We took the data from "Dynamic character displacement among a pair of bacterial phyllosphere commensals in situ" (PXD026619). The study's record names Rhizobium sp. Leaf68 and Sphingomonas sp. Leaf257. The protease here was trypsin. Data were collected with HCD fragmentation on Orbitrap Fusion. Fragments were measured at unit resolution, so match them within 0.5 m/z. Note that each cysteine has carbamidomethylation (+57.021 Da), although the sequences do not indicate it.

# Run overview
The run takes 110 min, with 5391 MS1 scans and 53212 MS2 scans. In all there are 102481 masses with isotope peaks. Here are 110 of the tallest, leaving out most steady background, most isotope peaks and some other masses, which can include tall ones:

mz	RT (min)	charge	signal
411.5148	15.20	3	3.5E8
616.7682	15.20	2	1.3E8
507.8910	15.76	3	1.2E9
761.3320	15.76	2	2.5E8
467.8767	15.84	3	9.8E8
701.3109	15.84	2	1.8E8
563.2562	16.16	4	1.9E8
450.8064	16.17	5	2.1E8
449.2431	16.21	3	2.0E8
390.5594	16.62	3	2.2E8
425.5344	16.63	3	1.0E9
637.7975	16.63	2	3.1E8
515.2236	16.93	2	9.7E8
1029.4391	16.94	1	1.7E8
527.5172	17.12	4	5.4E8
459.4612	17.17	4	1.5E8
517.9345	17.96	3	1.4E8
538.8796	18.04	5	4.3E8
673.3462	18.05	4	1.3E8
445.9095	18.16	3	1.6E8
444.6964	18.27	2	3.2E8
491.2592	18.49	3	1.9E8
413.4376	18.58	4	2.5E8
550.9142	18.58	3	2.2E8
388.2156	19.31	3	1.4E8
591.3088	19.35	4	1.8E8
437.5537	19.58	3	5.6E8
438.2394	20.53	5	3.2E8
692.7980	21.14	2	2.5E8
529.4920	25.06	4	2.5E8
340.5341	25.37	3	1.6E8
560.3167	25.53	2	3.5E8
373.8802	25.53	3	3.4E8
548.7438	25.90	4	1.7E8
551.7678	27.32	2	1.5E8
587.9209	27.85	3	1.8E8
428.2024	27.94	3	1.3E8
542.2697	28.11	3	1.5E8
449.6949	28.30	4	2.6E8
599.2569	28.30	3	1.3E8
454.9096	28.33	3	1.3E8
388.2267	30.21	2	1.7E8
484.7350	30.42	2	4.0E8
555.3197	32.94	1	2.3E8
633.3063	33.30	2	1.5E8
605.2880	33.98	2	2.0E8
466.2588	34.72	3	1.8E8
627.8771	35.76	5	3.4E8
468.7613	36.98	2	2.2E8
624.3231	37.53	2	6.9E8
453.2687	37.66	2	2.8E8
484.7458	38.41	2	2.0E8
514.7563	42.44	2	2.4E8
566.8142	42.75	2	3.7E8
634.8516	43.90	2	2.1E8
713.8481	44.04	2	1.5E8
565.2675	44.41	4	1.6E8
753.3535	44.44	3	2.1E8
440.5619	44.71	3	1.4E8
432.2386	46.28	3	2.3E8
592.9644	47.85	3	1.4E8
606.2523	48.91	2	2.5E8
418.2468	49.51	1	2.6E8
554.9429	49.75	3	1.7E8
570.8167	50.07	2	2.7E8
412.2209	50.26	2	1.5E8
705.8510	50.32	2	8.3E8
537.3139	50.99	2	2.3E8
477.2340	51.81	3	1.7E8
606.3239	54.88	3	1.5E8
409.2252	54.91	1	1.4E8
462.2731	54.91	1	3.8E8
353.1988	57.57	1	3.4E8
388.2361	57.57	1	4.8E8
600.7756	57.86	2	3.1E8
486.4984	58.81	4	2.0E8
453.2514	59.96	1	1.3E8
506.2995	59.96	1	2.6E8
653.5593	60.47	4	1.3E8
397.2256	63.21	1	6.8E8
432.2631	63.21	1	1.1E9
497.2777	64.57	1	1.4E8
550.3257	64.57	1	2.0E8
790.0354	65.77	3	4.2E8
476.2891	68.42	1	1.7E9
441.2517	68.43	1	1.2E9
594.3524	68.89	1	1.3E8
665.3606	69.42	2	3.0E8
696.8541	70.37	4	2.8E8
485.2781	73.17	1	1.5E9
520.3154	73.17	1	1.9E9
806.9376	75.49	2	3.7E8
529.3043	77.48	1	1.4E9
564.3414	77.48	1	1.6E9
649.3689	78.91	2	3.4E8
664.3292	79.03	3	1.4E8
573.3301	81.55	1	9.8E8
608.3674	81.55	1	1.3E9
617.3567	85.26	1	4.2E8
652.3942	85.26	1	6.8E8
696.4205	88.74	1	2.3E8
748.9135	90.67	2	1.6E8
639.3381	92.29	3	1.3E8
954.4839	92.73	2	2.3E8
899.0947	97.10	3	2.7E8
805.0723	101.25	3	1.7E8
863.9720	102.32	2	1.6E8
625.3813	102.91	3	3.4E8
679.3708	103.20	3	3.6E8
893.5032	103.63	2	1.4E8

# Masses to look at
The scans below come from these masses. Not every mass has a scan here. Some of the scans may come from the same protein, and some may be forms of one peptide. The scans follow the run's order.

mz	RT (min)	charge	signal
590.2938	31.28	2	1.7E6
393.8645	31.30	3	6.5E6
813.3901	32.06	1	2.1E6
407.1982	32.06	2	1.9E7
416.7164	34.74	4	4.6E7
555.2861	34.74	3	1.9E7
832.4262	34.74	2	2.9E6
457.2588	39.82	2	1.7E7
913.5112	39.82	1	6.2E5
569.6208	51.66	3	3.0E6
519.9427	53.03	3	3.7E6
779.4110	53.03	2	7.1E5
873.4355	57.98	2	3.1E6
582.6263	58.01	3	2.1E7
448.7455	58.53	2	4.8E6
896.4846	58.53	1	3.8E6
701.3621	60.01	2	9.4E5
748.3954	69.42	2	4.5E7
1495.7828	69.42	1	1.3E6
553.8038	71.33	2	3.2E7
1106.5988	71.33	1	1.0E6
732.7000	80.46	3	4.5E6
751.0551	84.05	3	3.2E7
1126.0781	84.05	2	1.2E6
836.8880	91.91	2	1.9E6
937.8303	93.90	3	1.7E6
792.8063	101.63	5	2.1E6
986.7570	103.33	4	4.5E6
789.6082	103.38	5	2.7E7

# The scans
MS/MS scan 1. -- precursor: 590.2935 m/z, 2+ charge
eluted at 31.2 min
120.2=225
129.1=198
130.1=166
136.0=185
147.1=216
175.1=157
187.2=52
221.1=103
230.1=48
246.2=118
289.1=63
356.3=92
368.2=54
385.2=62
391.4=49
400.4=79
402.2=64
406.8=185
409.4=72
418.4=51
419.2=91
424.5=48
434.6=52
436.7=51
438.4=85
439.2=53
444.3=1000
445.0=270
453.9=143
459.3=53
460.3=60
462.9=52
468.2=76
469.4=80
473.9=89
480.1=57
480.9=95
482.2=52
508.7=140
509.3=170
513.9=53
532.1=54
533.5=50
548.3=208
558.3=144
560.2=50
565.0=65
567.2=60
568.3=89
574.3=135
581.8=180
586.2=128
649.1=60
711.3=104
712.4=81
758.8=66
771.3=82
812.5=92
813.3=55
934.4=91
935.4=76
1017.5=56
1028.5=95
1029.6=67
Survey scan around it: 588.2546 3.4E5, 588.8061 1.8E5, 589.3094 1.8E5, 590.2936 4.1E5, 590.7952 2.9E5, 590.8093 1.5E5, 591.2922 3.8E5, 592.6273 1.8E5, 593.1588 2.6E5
Peptide candidates:
- YGFTHDNVVK (confident)
Source protein: Transketolase (tkt, A0ABU5LTT5, Sphingomonas sanguinis)
What each peak is: 120.2 (imm F), 129.1 (y1-H2O), 147.1 (y1), 221.1 (b2), 246.2 (y2), 356.3 (y6++), 368.2 (b3), 406.8 (y7++), 459.3 (y4), 574.3 (y5), 711.3 (y6), 812.5 (y7), 813.3 (y7 iso1), 934.4 (b8)

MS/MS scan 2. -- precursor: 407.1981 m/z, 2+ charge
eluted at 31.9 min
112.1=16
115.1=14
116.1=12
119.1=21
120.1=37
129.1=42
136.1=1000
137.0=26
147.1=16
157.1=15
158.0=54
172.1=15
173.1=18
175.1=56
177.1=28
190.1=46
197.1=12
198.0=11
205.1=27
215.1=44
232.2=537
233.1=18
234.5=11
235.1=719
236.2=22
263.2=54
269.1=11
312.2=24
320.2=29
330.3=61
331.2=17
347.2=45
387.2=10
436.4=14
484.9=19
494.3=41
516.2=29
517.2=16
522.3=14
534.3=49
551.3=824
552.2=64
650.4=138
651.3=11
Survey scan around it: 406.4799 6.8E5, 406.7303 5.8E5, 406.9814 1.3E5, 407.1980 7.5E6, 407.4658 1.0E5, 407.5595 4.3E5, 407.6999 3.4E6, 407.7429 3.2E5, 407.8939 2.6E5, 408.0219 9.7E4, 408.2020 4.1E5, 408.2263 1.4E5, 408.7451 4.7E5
Peptide candidates:
- YVGFDGR (confident)
Source protein: Transketolase (tkt, A0ABU5LTT5, Sphingomonas sanguinis)
What each peak is: 120.1 (imm F), 158.0 (y1-NH3), 175.1 (y1), 215.1 (y2-NH3), 232.2 (y2), 235.1 (a2), 263.2 (b2), 320.2 (b3), 347.2 (y3), 494.3 (y4), 534.3 (y5-NH3), 551.3 (y5), 552.2 (y5 iso1), 650.4 (y6), 651.3 (y6 iso1)

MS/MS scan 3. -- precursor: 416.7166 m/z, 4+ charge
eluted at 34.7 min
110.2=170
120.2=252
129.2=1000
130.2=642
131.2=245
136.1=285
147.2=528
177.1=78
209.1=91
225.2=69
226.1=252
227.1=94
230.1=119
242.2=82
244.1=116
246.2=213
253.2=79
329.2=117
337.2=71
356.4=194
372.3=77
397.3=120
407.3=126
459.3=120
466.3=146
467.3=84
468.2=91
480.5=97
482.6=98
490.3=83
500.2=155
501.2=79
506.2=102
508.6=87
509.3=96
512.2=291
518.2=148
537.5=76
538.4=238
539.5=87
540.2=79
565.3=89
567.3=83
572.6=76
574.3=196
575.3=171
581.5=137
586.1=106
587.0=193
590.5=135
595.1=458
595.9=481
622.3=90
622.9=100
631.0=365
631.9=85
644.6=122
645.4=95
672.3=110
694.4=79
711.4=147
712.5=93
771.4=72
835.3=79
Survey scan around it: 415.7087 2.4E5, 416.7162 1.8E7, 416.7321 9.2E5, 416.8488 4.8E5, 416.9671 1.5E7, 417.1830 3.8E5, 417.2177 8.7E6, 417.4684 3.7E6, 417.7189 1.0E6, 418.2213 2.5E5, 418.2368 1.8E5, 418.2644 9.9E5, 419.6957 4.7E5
Against scan 1, the neutral mass is about 484.26 Da heavier. Recurring here: scan 1's y1, y2, y4, y5, y6 and y6++.
Peptide candidates:
- LQDKYGFTHDNVVK (confident)
Source protein: Transketolase (tkt, A0ABU5LTT5, Sphingomonas sanguinis)
What each peak is: 110.2 (imm H), 120.2 (imm F), 129.2 (y1-H2O), 136.1 (imm Y), 147.2 (y1), 225.2 (b2-NH3), 242.2 (b2), 246.2 (y2), 329.2 (a3), 356.4 (y6++), 459.3 (y4), 480.5 (y8++), 574.3 (y5), 590.5 (y10++), 694.4 (y6-NH3), 711.4 (y6), 835.3 (b7-NH3)

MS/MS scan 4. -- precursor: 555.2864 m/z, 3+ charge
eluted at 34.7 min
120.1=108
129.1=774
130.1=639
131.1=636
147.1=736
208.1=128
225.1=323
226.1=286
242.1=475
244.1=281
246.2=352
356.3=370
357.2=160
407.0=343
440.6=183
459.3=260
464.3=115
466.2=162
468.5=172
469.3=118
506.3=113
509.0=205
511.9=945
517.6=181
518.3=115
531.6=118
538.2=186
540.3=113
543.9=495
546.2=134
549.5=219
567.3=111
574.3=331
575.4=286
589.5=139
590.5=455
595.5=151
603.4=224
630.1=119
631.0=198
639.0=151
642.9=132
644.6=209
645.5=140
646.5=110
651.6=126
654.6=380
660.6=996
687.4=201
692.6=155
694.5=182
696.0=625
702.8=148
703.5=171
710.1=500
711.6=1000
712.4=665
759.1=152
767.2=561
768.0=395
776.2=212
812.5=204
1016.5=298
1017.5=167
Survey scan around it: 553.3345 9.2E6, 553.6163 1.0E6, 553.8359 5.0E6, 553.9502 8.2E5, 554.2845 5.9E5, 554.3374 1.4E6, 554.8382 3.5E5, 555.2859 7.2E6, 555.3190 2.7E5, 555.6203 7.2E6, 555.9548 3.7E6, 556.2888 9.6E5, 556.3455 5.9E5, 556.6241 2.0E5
Same neutral mass as scan 3, in a different charge state and at about the same time. Recurring here: that scan's b2, y1, y2, y4, y5, y6++ and y10++.
Peptide candidates:
- LQDKYGFTHDNVVK (confident)
Source protein: Transketolase (tkt, A0ABU5LTT5, Sphingomonas sanguinis)
What each peak is: 120.1 (imm F), 129.1 (y1-H2O), 147.1 (y1), 242.1 (b2), 246.2 (y2), 356.3 (y6++), 407.0 (y7++), 459.3 (y4), 509.0 (y9++), 546.2 (b9++), 549.5 (precursor-H2O+++), 574.3 (y5), 590.5 (y10++), 603.4 (b10++), 654.6 (y11++), 660.6 (b11++), 687.4 (b6-H2O), 710.1 (b12++), 711.6 (y6 or y12++), 776.2 (y13++), 812.5 (y7), 1016.5 (y9), 1017.5 (y9 iso1)

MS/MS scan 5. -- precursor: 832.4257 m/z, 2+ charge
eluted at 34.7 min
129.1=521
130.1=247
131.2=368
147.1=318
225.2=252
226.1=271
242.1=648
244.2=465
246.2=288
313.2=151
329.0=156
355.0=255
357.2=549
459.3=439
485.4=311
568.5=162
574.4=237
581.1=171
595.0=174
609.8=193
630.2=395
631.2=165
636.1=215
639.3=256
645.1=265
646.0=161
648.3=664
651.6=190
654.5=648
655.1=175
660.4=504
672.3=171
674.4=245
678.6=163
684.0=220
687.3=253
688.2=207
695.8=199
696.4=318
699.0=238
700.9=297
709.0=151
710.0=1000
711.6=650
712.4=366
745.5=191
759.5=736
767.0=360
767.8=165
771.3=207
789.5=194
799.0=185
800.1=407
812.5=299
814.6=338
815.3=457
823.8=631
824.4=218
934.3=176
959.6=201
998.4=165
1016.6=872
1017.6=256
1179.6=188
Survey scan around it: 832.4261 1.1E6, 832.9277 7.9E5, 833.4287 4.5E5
Same neutral mass as scan 3, in a different charge state and at about the same time. The peaks in common include that scan's b2, y1, y2, y4 and y5.
Peptide candidates:
- LQDKYGFTHDNVVK (confident)
Source protein: Transketolase (tkt, A0ABU5LTT5, Sphingomonas sanguinis)
What each peak is: 129.1 (y1-H2O), 147.1 (y1), 225.2 (b2-NH3), 242.1 (b2), 246.2 (y2), 357.2 (b3), 459.3 (y4), 485.4 (b4), 574.4 (y5), 630.2 (b5-H2O), 631.2 (b5-H2O iso1), 648.3 (b5), 654.5 (y11++), 660.4 (b11++), 687.3 (b6-H2O), 710.0 (b12++), 711.6 (y6 or y12++), 759.5 (b13++), 812.5 (y7), 823.8 (precursor-H2O++), 959.6 (y8), 1016.6 (y9), 1017.6 (y9 iso1), 1179.6 (y10)

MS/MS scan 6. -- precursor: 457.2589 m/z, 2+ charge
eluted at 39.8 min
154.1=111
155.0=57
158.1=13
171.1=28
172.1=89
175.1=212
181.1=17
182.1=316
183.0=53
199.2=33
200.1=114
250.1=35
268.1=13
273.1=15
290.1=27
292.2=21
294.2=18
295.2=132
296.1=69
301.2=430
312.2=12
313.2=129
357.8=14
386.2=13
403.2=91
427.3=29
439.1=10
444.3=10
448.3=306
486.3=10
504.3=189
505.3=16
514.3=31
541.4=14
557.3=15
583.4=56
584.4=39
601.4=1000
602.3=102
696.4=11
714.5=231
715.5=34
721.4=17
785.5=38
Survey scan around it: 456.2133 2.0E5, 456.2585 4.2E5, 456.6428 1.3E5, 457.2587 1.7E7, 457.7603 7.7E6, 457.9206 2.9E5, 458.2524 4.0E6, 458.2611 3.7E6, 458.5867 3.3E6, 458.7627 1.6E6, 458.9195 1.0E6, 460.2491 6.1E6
Peptide candidates:
- QALPTLDR (confident)
Source protein: Transketolase (tkt, A0ABU5LTT5, Sphingomonas sanguinis)
What each peak is: 172.1 (a2), 175.1 (y1), 182.1 (b2-H2O), 200.1 (b2), 290.1 (y2), 292.2 (y5-H2O++), 295.2 (b3-H2O), 301.2 (y5++), 313.2 (b3), 403.2 (y3), 448.3 (precursor-H2O++), 504.3 (y4), 505.3 (y4 iso1), 583.4 (y5-H2O), 601.4 (y5), 602.3 (y5 iso1), 714.5 (y6), 715.5 (y6 iso1), 785.5 (y7)

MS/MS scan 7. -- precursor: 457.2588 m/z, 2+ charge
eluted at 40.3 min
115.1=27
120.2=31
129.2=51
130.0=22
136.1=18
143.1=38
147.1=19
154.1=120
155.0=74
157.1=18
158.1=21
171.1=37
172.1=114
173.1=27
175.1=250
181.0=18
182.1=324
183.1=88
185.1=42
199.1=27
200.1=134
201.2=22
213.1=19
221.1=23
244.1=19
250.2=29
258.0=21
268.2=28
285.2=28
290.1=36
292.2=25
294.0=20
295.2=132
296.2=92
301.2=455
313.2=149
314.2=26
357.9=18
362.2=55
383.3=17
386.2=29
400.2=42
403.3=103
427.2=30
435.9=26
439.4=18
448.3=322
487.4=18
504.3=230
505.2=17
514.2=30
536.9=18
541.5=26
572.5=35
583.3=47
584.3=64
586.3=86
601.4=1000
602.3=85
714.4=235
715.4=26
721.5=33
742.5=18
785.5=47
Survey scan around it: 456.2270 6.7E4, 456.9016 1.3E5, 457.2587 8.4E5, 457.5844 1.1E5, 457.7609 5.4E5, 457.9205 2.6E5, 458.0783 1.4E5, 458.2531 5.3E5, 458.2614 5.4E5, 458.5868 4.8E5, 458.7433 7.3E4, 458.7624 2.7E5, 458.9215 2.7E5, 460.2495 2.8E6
The same precursor as scan 6 and at about the same time. The peaks in common include that scan's y1, y2, y3, y4, y5, y5++, y6 and y7.
Peptide candidates:
- QALPTLDR (confident)
Source protein: Transketolase (tkt, A0ABU5LTT5, Sphingomonas sanguinis)
What each peak is: 158.1 (y1-NH3), 172.1 (a2), 175.1 (y1), 182.1 (b2-H2O), 200.1 (b2), 285.2 (a3), 290.1 (y2), 295.2 (b3-H2O), 301.2 (y5++), 313.2 (b3), 386.2 (y3-NH3), 403.3 (y3), 448.3 (precursor-H2O++), 504.3 (y4), 505.2 (y4 iso1), 583.3 (y5-H2O), 584.3 (y5-NH3), 601.4 (y5), 602.3 (y5 iso1), 714.4 (y6), 715.4 (y6 iso1), 785.5 (y7)

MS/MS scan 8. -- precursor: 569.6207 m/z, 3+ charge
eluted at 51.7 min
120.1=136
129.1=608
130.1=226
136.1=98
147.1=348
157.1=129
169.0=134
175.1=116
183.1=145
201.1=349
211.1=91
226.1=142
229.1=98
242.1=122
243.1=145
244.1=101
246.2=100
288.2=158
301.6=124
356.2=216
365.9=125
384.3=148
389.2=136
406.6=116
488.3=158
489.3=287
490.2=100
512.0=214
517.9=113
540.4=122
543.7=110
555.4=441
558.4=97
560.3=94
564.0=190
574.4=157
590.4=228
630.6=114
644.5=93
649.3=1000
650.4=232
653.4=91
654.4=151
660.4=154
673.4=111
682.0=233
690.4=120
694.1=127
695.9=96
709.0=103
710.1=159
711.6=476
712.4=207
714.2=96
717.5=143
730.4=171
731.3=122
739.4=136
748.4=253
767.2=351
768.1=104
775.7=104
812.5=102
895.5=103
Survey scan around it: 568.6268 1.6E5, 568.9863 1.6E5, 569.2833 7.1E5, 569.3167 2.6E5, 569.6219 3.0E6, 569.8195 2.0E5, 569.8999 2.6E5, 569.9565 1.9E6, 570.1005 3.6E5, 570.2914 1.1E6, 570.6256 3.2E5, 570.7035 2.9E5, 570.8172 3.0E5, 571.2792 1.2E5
Relative to scan 4, this peptide measures about 43.00 Da heavier. Recurring here: scan 4's y1, y2, y5, y7, y10++ and y11++. Moved by the same mass, divided by the ion's charge: scan 4's b11++ to 682.0.
Peptide candidates:
- [Carbamyl]-LQDKYGFTHDNVVK (probable)
Source protein: Transketolase (tkt, A0ABU5LTT5, Sphingomonas sanguinis)
What each peak is: 120.1 (imm F), 129.1 (a1 or y1-H2O), 136.1 (imm Y), 147.1 (y1), 157.1 (b1), 246.2 (y2), 574.4 (y5), 590.4 (y10++), 654.4 (y11++), 682.0 (b11++), 711.6 (y6 or y12++), 730.4 (b6-H2O), 748.4 (b6), 812.5 (y7), 895.5 (b7)

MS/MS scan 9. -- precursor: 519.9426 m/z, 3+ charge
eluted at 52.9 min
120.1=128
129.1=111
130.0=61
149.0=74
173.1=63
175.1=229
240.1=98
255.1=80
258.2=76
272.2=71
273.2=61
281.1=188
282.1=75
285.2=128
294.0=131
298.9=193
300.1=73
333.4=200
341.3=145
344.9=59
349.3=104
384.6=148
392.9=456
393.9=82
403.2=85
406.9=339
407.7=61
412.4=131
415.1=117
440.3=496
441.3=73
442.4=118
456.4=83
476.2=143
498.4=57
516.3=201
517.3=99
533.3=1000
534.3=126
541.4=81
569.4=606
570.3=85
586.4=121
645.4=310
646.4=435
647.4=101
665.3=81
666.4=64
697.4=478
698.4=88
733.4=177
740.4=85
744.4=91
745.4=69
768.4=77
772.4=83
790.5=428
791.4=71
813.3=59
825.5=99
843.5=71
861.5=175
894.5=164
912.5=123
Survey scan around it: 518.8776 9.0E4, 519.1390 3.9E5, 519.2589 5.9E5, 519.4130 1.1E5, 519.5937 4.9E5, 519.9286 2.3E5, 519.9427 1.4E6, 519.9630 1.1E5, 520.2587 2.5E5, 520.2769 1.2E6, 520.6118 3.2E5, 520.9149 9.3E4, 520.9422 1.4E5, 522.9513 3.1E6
Peptide candidates:
- RLAVEQAGSIGWDR (confident)
Source protein: Transketolase (tkt, A0ABU5LTT5, Sphingomonas sanguinis)
What each peak is: 129.1 (a1), 175.1 (y1), 272.2 (y2-H2O), 285.2 (b5++), 341.3 (b3), 349.3 (b6++), 384.6 (b7++), 412.4 (a4), 440.3 (b4), 441.3 (b4 iso1), 476.2 (y3), 533.3 (y4), 534.3 (y4 iso1), 541.4 (a5), 569.4 (b5), 570.3 (b5 iso1), 646.4 (y5), 647.4 (y5 iso1), 697.4 (b6), 698.4 (b6 iso1), 733.4 (y6), 768.4 (b7), 772.4 (y7-H2O), 790.5 (y7), 791.4 (y7 iso1), 825.5 (b8), 843.5 (y8-H2O), 861.5 (y8), 894.5 (b9-H2O), 912.5 (b9)

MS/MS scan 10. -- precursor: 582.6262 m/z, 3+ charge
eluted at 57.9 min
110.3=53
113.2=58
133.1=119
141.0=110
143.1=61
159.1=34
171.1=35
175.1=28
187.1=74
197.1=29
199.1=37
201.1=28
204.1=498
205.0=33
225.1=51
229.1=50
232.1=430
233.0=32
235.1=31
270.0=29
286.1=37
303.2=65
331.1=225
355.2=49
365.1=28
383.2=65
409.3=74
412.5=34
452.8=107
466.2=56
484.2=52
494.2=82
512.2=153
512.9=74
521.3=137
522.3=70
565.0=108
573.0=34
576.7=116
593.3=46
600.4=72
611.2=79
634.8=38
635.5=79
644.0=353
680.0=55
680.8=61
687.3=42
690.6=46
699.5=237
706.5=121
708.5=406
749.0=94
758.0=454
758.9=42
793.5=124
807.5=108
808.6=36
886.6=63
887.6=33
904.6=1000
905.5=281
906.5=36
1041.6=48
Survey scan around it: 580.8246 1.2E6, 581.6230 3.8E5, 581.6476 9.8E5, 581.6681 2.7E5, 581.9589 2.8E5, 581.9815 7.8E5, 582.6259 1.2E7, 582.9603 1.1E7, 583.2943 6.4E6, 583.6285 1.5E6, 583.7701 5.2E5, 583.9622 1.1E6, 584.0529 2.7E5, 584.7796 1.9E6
Peptide candidates:
- CAVESASHPTALIFSR (confident)
Source protein: Transketolase (tkt, A0ABU5LTT5, Sphingomonas sanguinis)
What each peak is: 133.1 (a1), 175.1 (y1), 204.1 (a2), 232.1 (b2), 303.2 (a3), 331.1 (b3), 409.3 (y3), 452.8 (y8++), 521.3 (y9++), 565.0 (y10++), 576.7 (precursor-H2O+++), 635.5 (y5), 644.0 (y12++), 687.3 (b7-H2O), 699.5 (y13-H2O++), 706.5 (y6), 708.5 (y13++), 749.0 (y14-H2O++), 758.0 (y14++), 793.5 (y15++), 807.5 (y7), 808.6 (y7 iso1), 886.6 (y8-H2O), 904.6 (y8), 905.5 (y8 iso1), 1041.6 (y9)

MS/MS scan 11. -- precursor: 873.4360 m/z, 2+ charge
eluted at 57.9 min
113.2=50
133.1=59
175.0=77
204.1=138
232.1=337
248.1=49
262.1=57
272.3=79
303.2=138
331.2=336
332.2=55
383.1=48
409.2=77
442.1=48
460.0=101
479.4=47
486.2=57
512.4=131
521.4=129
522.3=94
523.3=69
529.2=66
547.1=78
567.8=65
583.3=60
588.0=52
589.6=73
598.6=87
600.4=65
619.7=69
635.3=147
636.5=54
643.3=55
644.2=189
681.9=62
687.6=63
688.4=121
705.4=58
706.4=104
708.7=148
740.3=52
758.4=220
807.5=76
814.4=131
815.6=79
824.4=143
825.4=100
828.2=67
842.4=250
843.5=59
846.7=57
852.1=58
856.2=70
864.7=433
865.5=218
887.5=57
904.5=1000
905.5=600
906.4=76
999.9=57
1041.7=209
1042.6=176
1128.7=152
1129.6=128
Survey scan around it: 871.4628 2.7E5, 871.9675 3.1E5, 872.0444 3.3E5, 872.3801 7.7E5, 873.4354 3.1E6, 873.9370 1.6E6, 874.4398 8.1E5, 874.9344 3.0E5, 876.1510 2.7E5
The same neutral mass as scan 10, at another charge and at about the same time. Shared peaks include scan 10's y5, y6, y7, y8, y9, y9++, y12++ and y13++.
Peptide candidates:
- CAVESASHPTALIFSR (confident)
Source protein: Transketolase (tkt, A0ABU5LTT5, Sphingomonas sanguinis)
What each peak is: 133.1 (a1), 175.0 (y1), 204.1 (a2), 232.1 (b2), 262.1 (y2), 303.2 (a3), 331.2 (b3), 409.2 (y3), 442.1 (b4-H2O), 512.4 (y9-H2O++), 521.4 (y9++), 529.2 (b5-H2O), 635.3 (y5), 636.5 (y5 iso1), 644.2 (y12++), 688.4 (y6-H2O), 705.4 (b7), 706.4 (y6), 708.7 (y13++), 807.5 (y7), 814.4 (a8), 824.4 (b8-H2O), 842.4 (b8), 843.5 (b8 iso1), 864.7 (precursor-H2O++), 887.5 (y8-NH3), 904.5 (y8), 905.5 (y8 iso1), 1041.7 (y9), 1042.6 (y9 iso1), 1128.7 (y10), 1129.6 (y10 iso1)

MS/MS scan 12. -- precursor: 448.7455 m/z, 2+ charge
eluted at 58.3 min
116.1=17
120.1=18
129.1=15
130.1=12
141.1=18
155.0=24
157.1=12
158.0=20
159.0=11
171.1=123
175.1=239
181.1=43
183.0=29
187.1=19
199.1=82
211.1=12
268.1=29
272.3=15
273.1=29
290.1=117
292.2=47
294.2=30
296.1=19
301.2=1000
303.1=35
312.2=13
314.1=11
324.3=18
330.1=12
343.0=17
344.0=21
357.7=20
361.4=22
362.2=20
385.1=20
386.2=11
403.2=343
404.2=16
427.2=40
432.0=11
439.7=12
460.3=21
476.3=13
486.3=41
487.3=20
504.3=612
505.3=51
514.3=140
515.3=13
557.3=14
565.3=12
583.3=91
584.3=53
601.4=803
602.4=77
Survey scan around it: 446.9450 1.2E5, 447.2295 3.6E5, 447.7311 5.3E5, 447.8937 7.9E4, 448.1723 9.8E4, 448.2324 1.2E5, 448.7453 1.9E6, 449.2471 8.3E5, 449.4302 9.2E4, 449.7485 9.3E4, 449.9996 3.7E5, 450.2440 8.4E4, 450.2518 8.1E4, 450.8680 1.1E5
Against scan 7, this peptide measures about 17.03 Da lighter. Shared peaks include that scan's y1, y2, y3, y4, y5 and y5++. Moved by the same mass: that scan's b2 to 183.0.
Peptide candidates:
- [Gln->pyro-Glu]-QALPTLDR (confident)
Source protein: Transketolase (tkt, A0ABU5LTT5, Sphingomonas sanguinis)
What each peak is: 155.0 (a2), 175.1 (y1), 183.0 (b2), 268.1 (a3), 273.1 (y2-NH3), 290.1 (y2), 301.2 (y5++), 385.1 (y3-H2O), 403.2 (y3), 404.2 (y3 iso1), 486.3 (y4-H2O), 504.3 (y4), 505.3 (y4 iso1), 583.3 (y5-H2O), 601.4 (y5), 602.4 (y5 iso1)

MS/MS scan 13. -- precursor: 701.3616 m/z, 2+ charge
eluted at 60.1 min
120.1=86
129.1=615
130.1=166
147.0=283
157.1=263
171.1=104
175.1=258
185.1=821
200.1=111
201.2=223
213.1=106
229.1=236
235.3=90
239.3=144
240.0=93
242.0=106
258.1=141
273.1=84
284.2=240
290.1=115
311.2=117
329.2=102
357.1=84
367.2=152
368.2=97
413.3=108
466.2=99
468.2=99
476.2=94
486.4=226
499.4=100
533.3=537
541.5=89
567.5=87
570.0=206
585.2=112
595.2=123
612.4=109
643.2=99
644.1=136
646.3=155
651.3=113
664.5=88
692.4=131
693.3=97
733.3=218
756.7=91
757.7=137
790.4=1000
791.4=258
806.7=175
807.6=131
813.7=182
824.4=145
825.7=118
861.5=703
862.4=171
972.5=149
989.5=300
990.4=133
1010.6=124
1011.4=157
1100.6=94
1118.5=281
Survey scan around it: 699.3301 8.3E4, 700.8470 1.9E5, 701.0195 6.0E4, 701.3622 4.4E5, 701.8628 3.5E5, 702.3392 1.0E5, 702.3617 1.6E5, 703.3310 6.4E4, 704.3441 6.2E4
Compared with scan 9, this peptide measures about 156.10 Da lighter. Recurring here: that scan's y1, y3, y4, y5, y6, y7 and y8. Moved by the same mass: that scan's b3 to 185.1 (b2 here), b4 to 284.2 (b3 here), b5 to 413.3 (b4 here), b7 to 612.4 (b6 here).
Peptide candidates:
- LAVEQAGSIGWDR (confident)
Source protein: Transketolase (tkt, A0ABU5LTT5, Sphingomonas sanguinis)
What each peak is: 157.1 (a2 or y1-H2O), 175.1 (y1), 185.1 (b2), 273.1 (y2-NH3), 284.2 (b3), 290.1 (y2), 367.2 (y6++), 413.3 (b4), 476.2 (y3), 533.3 (y4), 595.2 (b6-NH3), 612.4 (b6), 646.3 (y5), 651.3 (b7-H2O), 692.4 (precursor-H2O++), 733.3 (y6), 790.4 (y7), 791.4 (y7 iso1), 861.5 (y8), 862.4 (y8 iso1), 989.5 (y9), 990.4 (y9 iso1), 1118.5 (y10)

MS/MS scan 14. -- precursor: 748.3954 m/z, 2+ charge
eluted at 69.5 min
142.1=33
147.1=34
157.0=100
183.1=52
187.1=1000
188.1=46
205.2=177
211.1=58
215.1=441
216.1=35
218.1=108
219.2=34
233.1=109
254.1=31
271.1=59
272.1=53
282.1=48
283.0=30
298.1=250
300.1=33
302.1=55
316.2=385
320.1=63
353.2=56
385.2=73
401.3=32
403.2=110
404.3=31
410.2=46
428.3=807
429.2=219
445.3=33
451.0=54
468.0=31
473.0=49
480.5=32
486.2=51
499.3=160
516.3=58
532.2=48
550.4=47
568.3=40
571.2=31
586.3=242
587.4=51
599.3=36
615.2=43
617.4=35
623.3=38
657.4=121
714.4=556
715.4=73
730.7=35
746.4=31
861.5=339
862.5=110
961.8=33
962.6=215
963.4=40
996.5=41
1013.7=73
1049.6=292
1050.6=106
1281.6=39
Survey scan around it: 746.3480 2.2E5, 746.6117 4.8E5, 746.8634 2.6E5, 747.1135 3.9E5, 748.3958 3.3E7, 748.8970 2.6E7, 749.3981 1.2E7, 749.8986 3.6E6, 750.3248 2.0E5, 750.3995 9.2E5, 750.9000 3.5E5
Peptide candidates:
- TITMSTFGASAPLAK (confident)
Source protein: Transketolase (tkt, A0ABU5LTT5, Sphingomonas sanguinis)
What each peak is: 147.1 (y1), 187.1 (a2), 215.1 (b2), 218.1 (y2), 298.1 (b3-H2O), 316.2 (b3), 410.2 (y4-H2O), 428.3 (y4), 499.3 (y5), 568.3 (y6-H2O), 586.3 (y6), 587.4 (y6 iso1), 617.4 (b6-H2O), 657.4 (y7), 714.4 (y8), 715.4 (y8 iso1), 861.5 (y9), 862.5 (y9 iso1), 962.6 (y10), 963.4 (y10 iso1), 1049.6 (y11), 1050.6 (y11 iso1), 1281.6 (y13)

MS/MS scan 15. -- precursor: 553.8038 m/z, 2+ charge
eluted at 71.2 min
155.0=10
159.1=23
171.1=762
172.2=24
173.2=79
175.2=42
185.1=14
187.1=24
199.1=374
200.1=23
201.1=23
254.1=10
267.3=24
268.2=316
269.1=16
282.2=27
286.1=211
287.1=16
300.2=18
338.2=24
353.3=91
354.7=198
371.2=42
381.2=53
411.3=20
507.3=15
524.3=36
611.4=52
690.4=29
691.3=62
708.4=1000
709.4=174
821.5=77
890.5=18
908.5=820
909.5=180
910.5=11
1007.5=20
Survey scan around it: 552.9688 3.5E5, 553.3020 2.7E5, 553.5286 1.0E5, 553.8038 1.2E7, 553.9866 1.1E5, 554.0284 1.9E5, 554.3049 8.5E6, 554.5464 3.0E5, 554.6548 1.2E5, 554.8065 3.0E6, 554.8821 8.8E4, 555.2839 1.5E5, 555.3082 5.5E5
Peptide candidates:
- VVSLPSWYR (confident)
Source protein: Transketolase (tkt, A0ABU5LTT5, Sphingomonas sanguinis)
What each peak is: 159.1 (imm W), 171.1 (a2), 175.2 (y1), 199.1 (b2), 268.2 (b3-H2O), 286.1 (b3), 338.2 (y2), 354.7 (y5++), 371.2 (a4), 381.2 (b4-H2O), 411.3 (y6++), 507.3 (y3-NH3), 524.3 (y3), 611.4 (y4), 690.4 (y5-H2O), 691.3 (y5-NH3), 708.4 (y5), 709.4 (y5 iso1), 821.5 (y6), 890.5 (y7-H2O), 908.5 (y7), 909.5 (y7 iso1)

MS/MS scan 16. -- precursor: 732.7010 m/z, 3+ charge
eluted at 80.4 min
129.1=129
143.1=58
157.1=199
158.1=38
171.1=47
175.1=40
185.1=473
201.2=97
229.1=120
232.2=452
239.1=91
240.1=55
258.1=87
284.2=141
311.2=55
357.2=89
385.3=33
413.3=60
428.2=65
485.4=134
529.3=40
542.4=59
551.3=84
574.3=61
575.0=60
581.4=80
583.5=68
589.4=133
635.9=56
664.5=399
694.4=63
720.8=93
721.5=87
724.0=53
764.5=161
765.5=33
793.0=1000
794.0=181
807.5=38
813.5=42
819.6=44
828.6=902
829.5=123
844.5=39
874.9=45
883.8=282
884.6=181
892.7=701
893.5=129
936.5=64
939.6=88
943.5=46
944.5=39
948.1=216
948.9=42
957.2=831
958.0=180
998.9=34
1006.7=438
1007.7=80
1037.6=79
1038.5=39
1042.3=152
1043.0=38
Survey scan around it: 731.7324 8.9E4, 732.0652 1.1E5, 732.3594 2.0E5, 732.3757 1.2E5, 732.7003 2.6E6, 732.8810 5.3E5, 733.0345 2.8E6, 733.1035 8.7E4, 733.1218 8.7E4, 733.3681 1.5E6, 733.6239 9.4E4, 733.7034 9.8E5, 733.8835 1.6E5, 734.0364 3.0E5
Compared with scan 13, this peptide measures about 794.37 Da heavier. The peaks in common include scan 13's b2, b3, b4 and y1. Shifted by that mass, divided by the ion's charge: that scan's y6++ to 764.5 (y13++ here).
Peptide candidates:
- LAVEQAGSIGWDRYVGFDGR (confident)
Source protein: Transketolase (tkt, A0ABU5LTT5, Sphingomonas sanguinis)
What each peak is: 157.1 (a2 or y1-H2O), 175.1 (y1), 185.1 (b2), 232.2 (y2), 284.2 (b3), 385.3 (a4), 413.3 (b4), 485.4 (y8++), 551.3 (y5), 635.9 (y10++), 664.5 (y11++), 720.8 (y12++), 764.5 (y13++), 793.0 (y14++), 813.5 (y7), 828.6 (y15++), 892.7 (y16++), 948.1 (y17-H2O++), 957.2 (y17++), 1006.7 (y18++), 1042.3 (y19++)

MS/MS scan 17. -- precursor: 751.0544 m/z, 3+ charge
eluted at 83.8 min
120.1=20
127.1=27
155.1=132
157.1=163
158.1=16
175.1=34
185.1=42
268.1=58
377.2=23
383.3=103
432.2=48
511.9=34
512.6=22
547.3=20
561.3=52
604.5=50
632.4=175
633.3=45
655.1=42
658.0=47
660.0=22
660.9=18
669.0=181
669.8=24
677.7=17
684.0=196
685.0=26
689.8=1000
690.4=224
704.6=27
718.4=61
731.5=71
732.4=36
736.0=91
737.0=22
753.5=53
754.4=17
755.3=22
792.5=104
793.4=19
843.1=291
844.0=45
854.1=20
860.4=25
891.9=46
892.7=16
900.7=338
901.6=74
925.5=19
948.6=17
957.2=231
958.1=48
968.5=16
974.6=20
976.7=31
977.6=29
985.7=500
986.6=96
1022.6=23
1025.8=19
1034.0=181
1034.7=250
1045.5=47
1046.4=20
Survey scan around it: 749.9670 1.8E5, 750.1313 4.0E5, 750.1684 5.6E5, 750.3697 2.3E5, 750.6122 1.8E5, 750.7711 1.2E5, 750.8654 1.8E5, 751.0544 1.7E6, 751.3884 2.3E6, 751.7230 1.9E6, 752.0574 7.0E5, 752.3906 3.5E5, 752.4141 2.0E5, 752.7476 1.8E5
Peptide candidates:
- AIPGLDTIRPGDANEVAEAWR (confident)
Source protein: Transketolase (tkt, A0ABU5LTT5, Sphingomonas sanguinis)
What each peak is: 157.1 (a2 or y1-H2O), 175.1 (y1), 185.1 (b2), 432.2 (y3), 561.3 (y4), 632.4 (y5), 633.3 (y5 iso1), 658.0 (y12++), 684.0 (y19-H2O+++), 689.8 (y19+++), 731.5 (y6), 732.4 (y6 iso1), 736.0 (y13++), 792.5 (y14++), 843.1 (y15++), 860.4 (y7), 900.7 (y16++), 957.2 (y17++), 974.6 (y8), 985.7 (y18++), 1034.0 (y19++), 1034.7 (b10), 1045.5 (y9), 1046.4 (y9 iso1)

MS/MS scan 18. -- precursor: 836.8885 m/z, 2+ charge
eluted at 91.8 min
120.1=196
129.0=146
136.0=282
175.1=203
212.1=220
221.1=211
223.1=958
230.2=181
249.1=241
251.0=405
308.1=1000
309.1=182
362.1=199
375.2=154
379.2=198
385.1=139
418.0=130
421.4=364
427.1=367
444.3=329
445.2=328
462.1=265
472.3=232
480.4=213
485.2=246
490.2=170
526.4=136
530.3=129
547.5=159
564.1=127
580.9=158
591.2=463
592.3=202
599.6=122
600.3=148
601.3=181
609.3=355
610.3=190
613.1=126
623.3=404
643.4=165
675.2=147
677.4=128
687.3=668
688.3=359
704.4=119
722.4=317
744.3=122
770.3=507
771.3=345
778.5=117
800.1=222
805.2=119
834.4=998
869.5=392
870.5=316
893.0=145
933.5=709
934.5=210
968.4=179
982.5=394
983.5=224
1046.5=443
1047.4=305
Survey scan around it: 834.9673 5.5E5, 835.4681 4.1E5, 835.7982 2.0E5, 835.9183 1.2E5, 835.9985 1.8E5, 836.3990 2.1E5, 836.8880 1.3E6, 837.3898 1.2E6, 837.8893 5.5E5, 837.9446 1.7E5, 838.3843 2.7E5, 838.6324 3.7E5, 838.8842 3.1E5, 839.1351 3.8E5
Peptide candidates:
- SYGATFLVFSDYM[Oxidation]R (confident)
Source protein: Transketolase (tkt, A0ABU5LTT5, Sphingomonas sanguinis)
What each peak is: 120.1 (imm F), 136.0 (imm Y), 175.1 (y1), 223.1 (a2), 251.0 (b2), 308.1 (b3), 379.2 (b4), 485.2 (y3), 600.3 (y4), 609.3 (b6-H2O), 610.3 (b6-H2O iso1), 687.3 (y5), 688.3 (y5 iso1), 722.4 (b7-H2O), 834.4 (y6), 933.5 (y7), 934.5 (y7 iso1), 1046.5 (y8), 1047.4 (y8 iso1)

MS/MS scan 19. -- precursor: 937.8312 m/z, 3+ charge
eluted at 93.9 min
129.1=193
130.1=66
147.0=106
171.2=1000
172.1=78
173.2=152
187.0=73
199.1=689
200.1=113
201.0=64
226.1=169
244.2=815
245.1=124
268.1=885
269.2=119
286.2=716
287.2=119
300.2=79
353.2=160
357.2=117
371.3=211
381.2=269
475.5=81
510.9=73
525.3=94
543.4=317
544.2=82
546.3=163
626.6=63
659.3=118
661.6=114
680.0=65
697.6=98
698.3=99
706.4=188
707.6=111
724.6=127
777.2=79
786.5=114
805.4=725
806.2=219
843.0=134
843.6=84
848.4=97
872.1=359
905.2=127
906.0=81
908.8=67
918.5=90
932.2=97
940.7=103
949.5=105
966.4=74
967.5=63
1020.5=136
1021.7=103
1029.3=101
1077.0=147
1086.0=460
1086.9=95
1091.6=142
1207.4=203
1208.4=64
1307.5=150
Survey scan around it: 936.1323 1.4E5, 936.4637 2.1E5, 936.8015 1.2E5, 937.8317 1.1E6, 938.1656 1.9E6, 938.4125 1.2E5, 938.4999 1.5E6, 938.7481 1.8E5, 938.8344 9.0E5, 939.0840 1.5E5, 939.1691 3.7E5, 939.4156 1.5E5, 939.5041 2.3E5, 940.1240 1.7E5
Peptide candidates: no confident match

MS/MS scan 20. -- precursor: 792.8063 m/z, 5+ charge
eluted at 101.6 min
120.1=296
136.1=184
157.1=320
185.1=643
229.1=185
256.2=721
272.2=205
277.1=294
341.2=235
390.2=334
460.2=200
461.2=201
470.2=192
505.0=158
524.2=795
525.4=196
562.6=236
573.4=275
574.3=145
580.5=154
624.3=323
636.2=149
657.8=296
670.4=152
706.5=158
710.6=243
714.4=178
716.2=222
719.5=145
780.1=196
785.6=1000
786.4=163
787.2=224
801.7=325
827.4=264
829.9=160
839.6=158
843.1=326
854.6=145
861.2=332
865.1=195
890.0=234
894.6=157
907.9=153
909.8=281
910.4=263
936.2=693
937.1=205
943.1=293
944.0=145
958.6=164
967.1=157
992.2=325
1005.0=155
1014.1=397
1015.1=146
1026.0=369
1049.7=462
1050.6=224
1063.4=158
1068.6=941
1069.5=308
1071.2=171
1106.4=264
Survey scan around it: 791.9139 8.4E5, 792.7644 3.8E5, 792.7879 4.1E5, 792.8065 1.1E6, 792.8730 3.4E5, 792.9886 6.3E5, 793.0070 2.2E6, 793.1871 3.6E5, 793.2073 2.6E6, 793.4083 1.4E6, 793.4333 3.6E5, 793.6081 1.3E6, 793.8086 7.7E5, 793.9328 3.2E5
Peptide candidates:
- LAAIM[Oxidation]ELGATFVFTHDSIGVGEDGPTHQPIEHLATLR (confident)
Source protein: Transketolase (tkt, A0ABU5LTT5, Sphingomonas sanguinis)
What each peak is: 120.1 (imm F), 157.1 (a2 or y1-H2O), 185.1 (b2), 256.2 (b3), 341.2 (a4), 460.2 (y4), 573.4 (y5), 710.6 (y6), 785.6 (y14++), 827.4 (y23+++), 839.6 (y7), 843.1 (y15++), 936.2 (y17++), 943.1 (y26+++), 958.6 (b18-H2O++), 992.2 (y27+++), 1014.1 (y19++), 1049.7 (y9), 1050.6 (y9 iso1), 1068.6 (y30+++)

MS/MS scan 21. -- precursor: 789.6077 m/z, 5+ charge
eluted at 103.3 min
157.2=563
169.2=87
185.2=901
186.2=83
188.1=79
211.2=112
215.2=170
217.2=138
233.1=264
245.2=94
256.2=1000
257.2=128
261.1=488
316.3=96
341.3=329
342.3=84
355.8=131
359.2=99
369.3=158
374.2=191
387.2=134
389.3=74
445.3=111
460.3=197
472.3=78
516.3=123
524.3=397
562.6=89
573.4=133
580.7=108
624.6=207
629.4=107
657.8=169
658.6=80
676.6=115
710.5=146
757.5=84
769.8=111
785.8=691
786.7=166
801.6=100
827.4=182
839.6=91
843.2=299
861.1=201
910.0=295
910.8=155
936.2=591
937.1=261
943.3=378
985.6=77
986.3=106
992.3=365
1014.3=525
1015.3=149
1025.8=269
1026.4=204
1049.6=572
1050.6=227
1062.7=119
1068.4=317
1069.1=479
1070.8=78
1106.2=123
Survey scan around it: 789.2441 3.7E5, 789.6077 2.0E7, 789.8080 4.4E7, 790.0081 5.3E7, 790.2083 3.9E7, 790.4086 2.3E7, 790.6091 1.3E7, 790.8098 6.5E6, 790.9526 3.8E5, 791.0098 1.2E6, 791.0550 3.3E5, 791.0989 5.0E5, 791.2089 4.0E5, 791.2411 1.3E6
Compared with scan 20, the neutral mass is about 15.99 Da lighter. Recurring here: that scan's y14++, y15++, y17++, y19++, y23+++, y26+++, y27+++ and y30+++.
Peptide candidates:
- LAAIMELGATFVFTHDSIGVGEDGPTHQPIEHLATLR (confident)
Source protein: Transketolase (tkt, A0ABU5LTT5, Sphingomonas sanguinis)
What each peak is: 157.2 (a2 or y1-H2O), 185.2 (b2), 256.2 (b3), 355.8 (y6++), 369.3 (b4), 389.3 (y3), 460.3 (y4), 472.3 (a5), 573.4 (y5), 629.4 (b6), 676.6 (y19+++), 710.5 (y6), 785.8 (y14++), 827.4 (y23+++), 839.6 (y7), 843.2 (y15++), 861.1 (y24+++), 910.0 (y25+++), 936.2 (y17++), 943.3 (y26+++), 985.6 (y18++), 992.3 (y27+++), 1014.3 (y19++), 1025.8 (y28+++), 1049.6 (y9), 1050.6 (y9 iso1), 1068.4 (y30+++), 1070.8 (y20++)

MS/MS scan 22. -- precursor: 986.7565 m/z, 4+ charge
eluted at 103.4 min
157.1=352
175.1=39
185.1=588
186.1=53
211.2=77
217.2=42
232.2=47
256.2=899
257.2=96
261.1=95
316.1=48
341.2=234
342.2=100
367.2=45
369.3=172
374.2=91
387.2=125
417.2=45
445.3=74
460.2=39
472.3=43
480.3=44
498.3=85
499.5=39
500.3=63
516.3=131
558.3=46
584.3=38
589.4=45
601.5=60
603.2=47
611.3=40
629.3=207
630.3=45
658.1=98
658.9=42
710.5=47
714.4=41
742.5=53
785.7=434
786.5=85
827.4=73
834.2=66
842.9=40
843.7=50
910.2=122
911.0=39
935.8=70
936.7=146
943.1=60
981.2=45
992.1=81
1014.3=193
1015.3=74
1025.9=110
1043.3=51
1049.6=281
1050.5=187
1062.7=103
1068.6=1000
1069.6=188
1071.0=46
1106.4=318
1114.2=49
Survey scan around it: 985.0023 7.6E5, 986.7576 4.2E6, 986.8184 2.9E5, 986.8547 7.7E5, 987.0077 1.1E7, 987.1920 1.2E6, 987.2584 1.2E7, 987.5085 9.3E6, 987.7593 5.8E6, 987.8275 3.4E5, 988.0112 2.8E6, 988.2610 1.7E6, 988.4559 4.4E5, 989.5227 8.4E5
Same neutral mass as scan 21, at another charge and at about the same time. The peaks in common include scan 21's b6, y4, y6, y9, y14++, y15++, y19++ and y30+++.
Peptide candidates:
- LAAIMELGATFVFTHDSIGVGEDGPTHQPIEHLATLR (confident)
Source protein: Transketolase (tkt, A0ABU5LTT5, Sphingomonas sanguinis)
What each peak is: 157.1 (a2 or y1-H2O), 175.1 (y1), 185.1 (b2), 256.2 (b3), 341.2 (a4), 369.3 (b4), 460.2 (y4), 472.3 (a5), 500.3 (b5), 589.4 (y10++), 611.3 (b6-H2O), 629.3 (b6), 630.3 (b6 iso1), 658.1 (y11++), 710.5 (y6), 742.5 (b7), 785.7 (y14++), 842.9 (y15++), 1014.3 (y19++), 1049.6 (y9), 1050.5 (y9 iso1), 1068.6 (y30+++), 1106.4 (y31+++), 1114.2 (y21++)

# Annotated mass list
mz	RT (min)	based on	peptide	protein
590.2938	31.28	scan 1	YGFTHDNVVK	tkt
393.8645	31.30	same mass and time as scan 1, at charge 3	YGFTHDNVVK	tkt
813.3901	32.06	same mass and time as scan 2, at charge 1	YVGFDGR	tkt
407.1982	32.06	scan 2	YVGFDGR	tkt
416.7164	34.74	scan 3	LQDKYGFTHDNVVK	tkt
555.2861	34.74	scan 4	LQDKYGFTHDNVVK	tkt
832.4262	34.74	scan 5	LQDKYGFTHDNVVK	tkt
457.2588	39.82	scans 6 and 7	QALPTLDR	tkt
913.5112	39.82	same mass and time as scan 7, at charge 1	QALPTLDR	tkt
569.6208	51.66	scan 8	[Carbamyl]-LQDKYGFTHDNVVK	tkt
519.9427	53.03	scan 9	RLAVEQAGSIGWDR	tkt
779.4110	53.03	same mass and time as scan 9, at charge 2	RLAVEQAGSIGWDR	tkt
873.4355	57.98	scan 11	CAVESASHPTALIFSR	tkt
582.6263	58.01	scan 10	CAVESASHPTALIFSR	tkt
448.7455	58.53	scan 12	[Gln->pyro-Glu]-QALPTLDR	tkt
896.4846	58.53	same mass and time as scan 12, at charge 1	[Gln->pyro-Glu]-QALPTLDR	tkt
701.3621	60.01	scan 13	LAVEQAGSIGWDR	tkt
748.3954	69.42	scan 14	TITMSTFGASAPLAK	tkt
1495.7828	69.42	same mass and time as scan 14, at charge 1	TITMSTFGASAPLAK	tkt
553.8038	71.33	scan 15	VVSLPSWYR	tkt
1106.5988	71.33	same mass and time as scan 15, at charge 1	VVSLPSWYR	tkt
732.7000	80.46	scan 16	LAVEQAGSIGWDRYVGFDGR	tkt
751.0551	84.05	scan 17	AIPGLDTIRPGDANEVAEAWR	tkt
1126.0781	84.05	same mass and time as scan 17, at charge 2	AIPGLDTIRPGDANEVAEAWR	tkt
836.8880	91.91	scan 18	SYGATFLVFSDYM[Oxidation]R	tkt
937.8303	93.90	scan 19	unknown	-
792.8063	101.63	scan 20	LAAIM[Oxidation]ELGATFVFTHDSIGVGEDGPTHQPIEHLATLR	tkt
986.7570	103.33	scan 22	LAAIMELGATFVFTHDSIGVGEDGPTHQPIEHLATLR	tkt
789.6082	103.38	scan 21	LAAIMELGATFVFTHDSIGVGEDGPTHQPIEHLATLR	tkt

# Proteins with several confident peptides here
- Scans 1, 2, 3, 4, 5, 6, 7, 8, 9, 10, 11, 12, 13, 14, 15, 16, 17, 18, 20, 21 and 22: 13 peptides of Transketolase (tkt, A0ABU5LTT5, Sphingomonas sanguinis). These scans cover residues 457-470, 475-556, 609-617 and 637-686 of its 695 residues.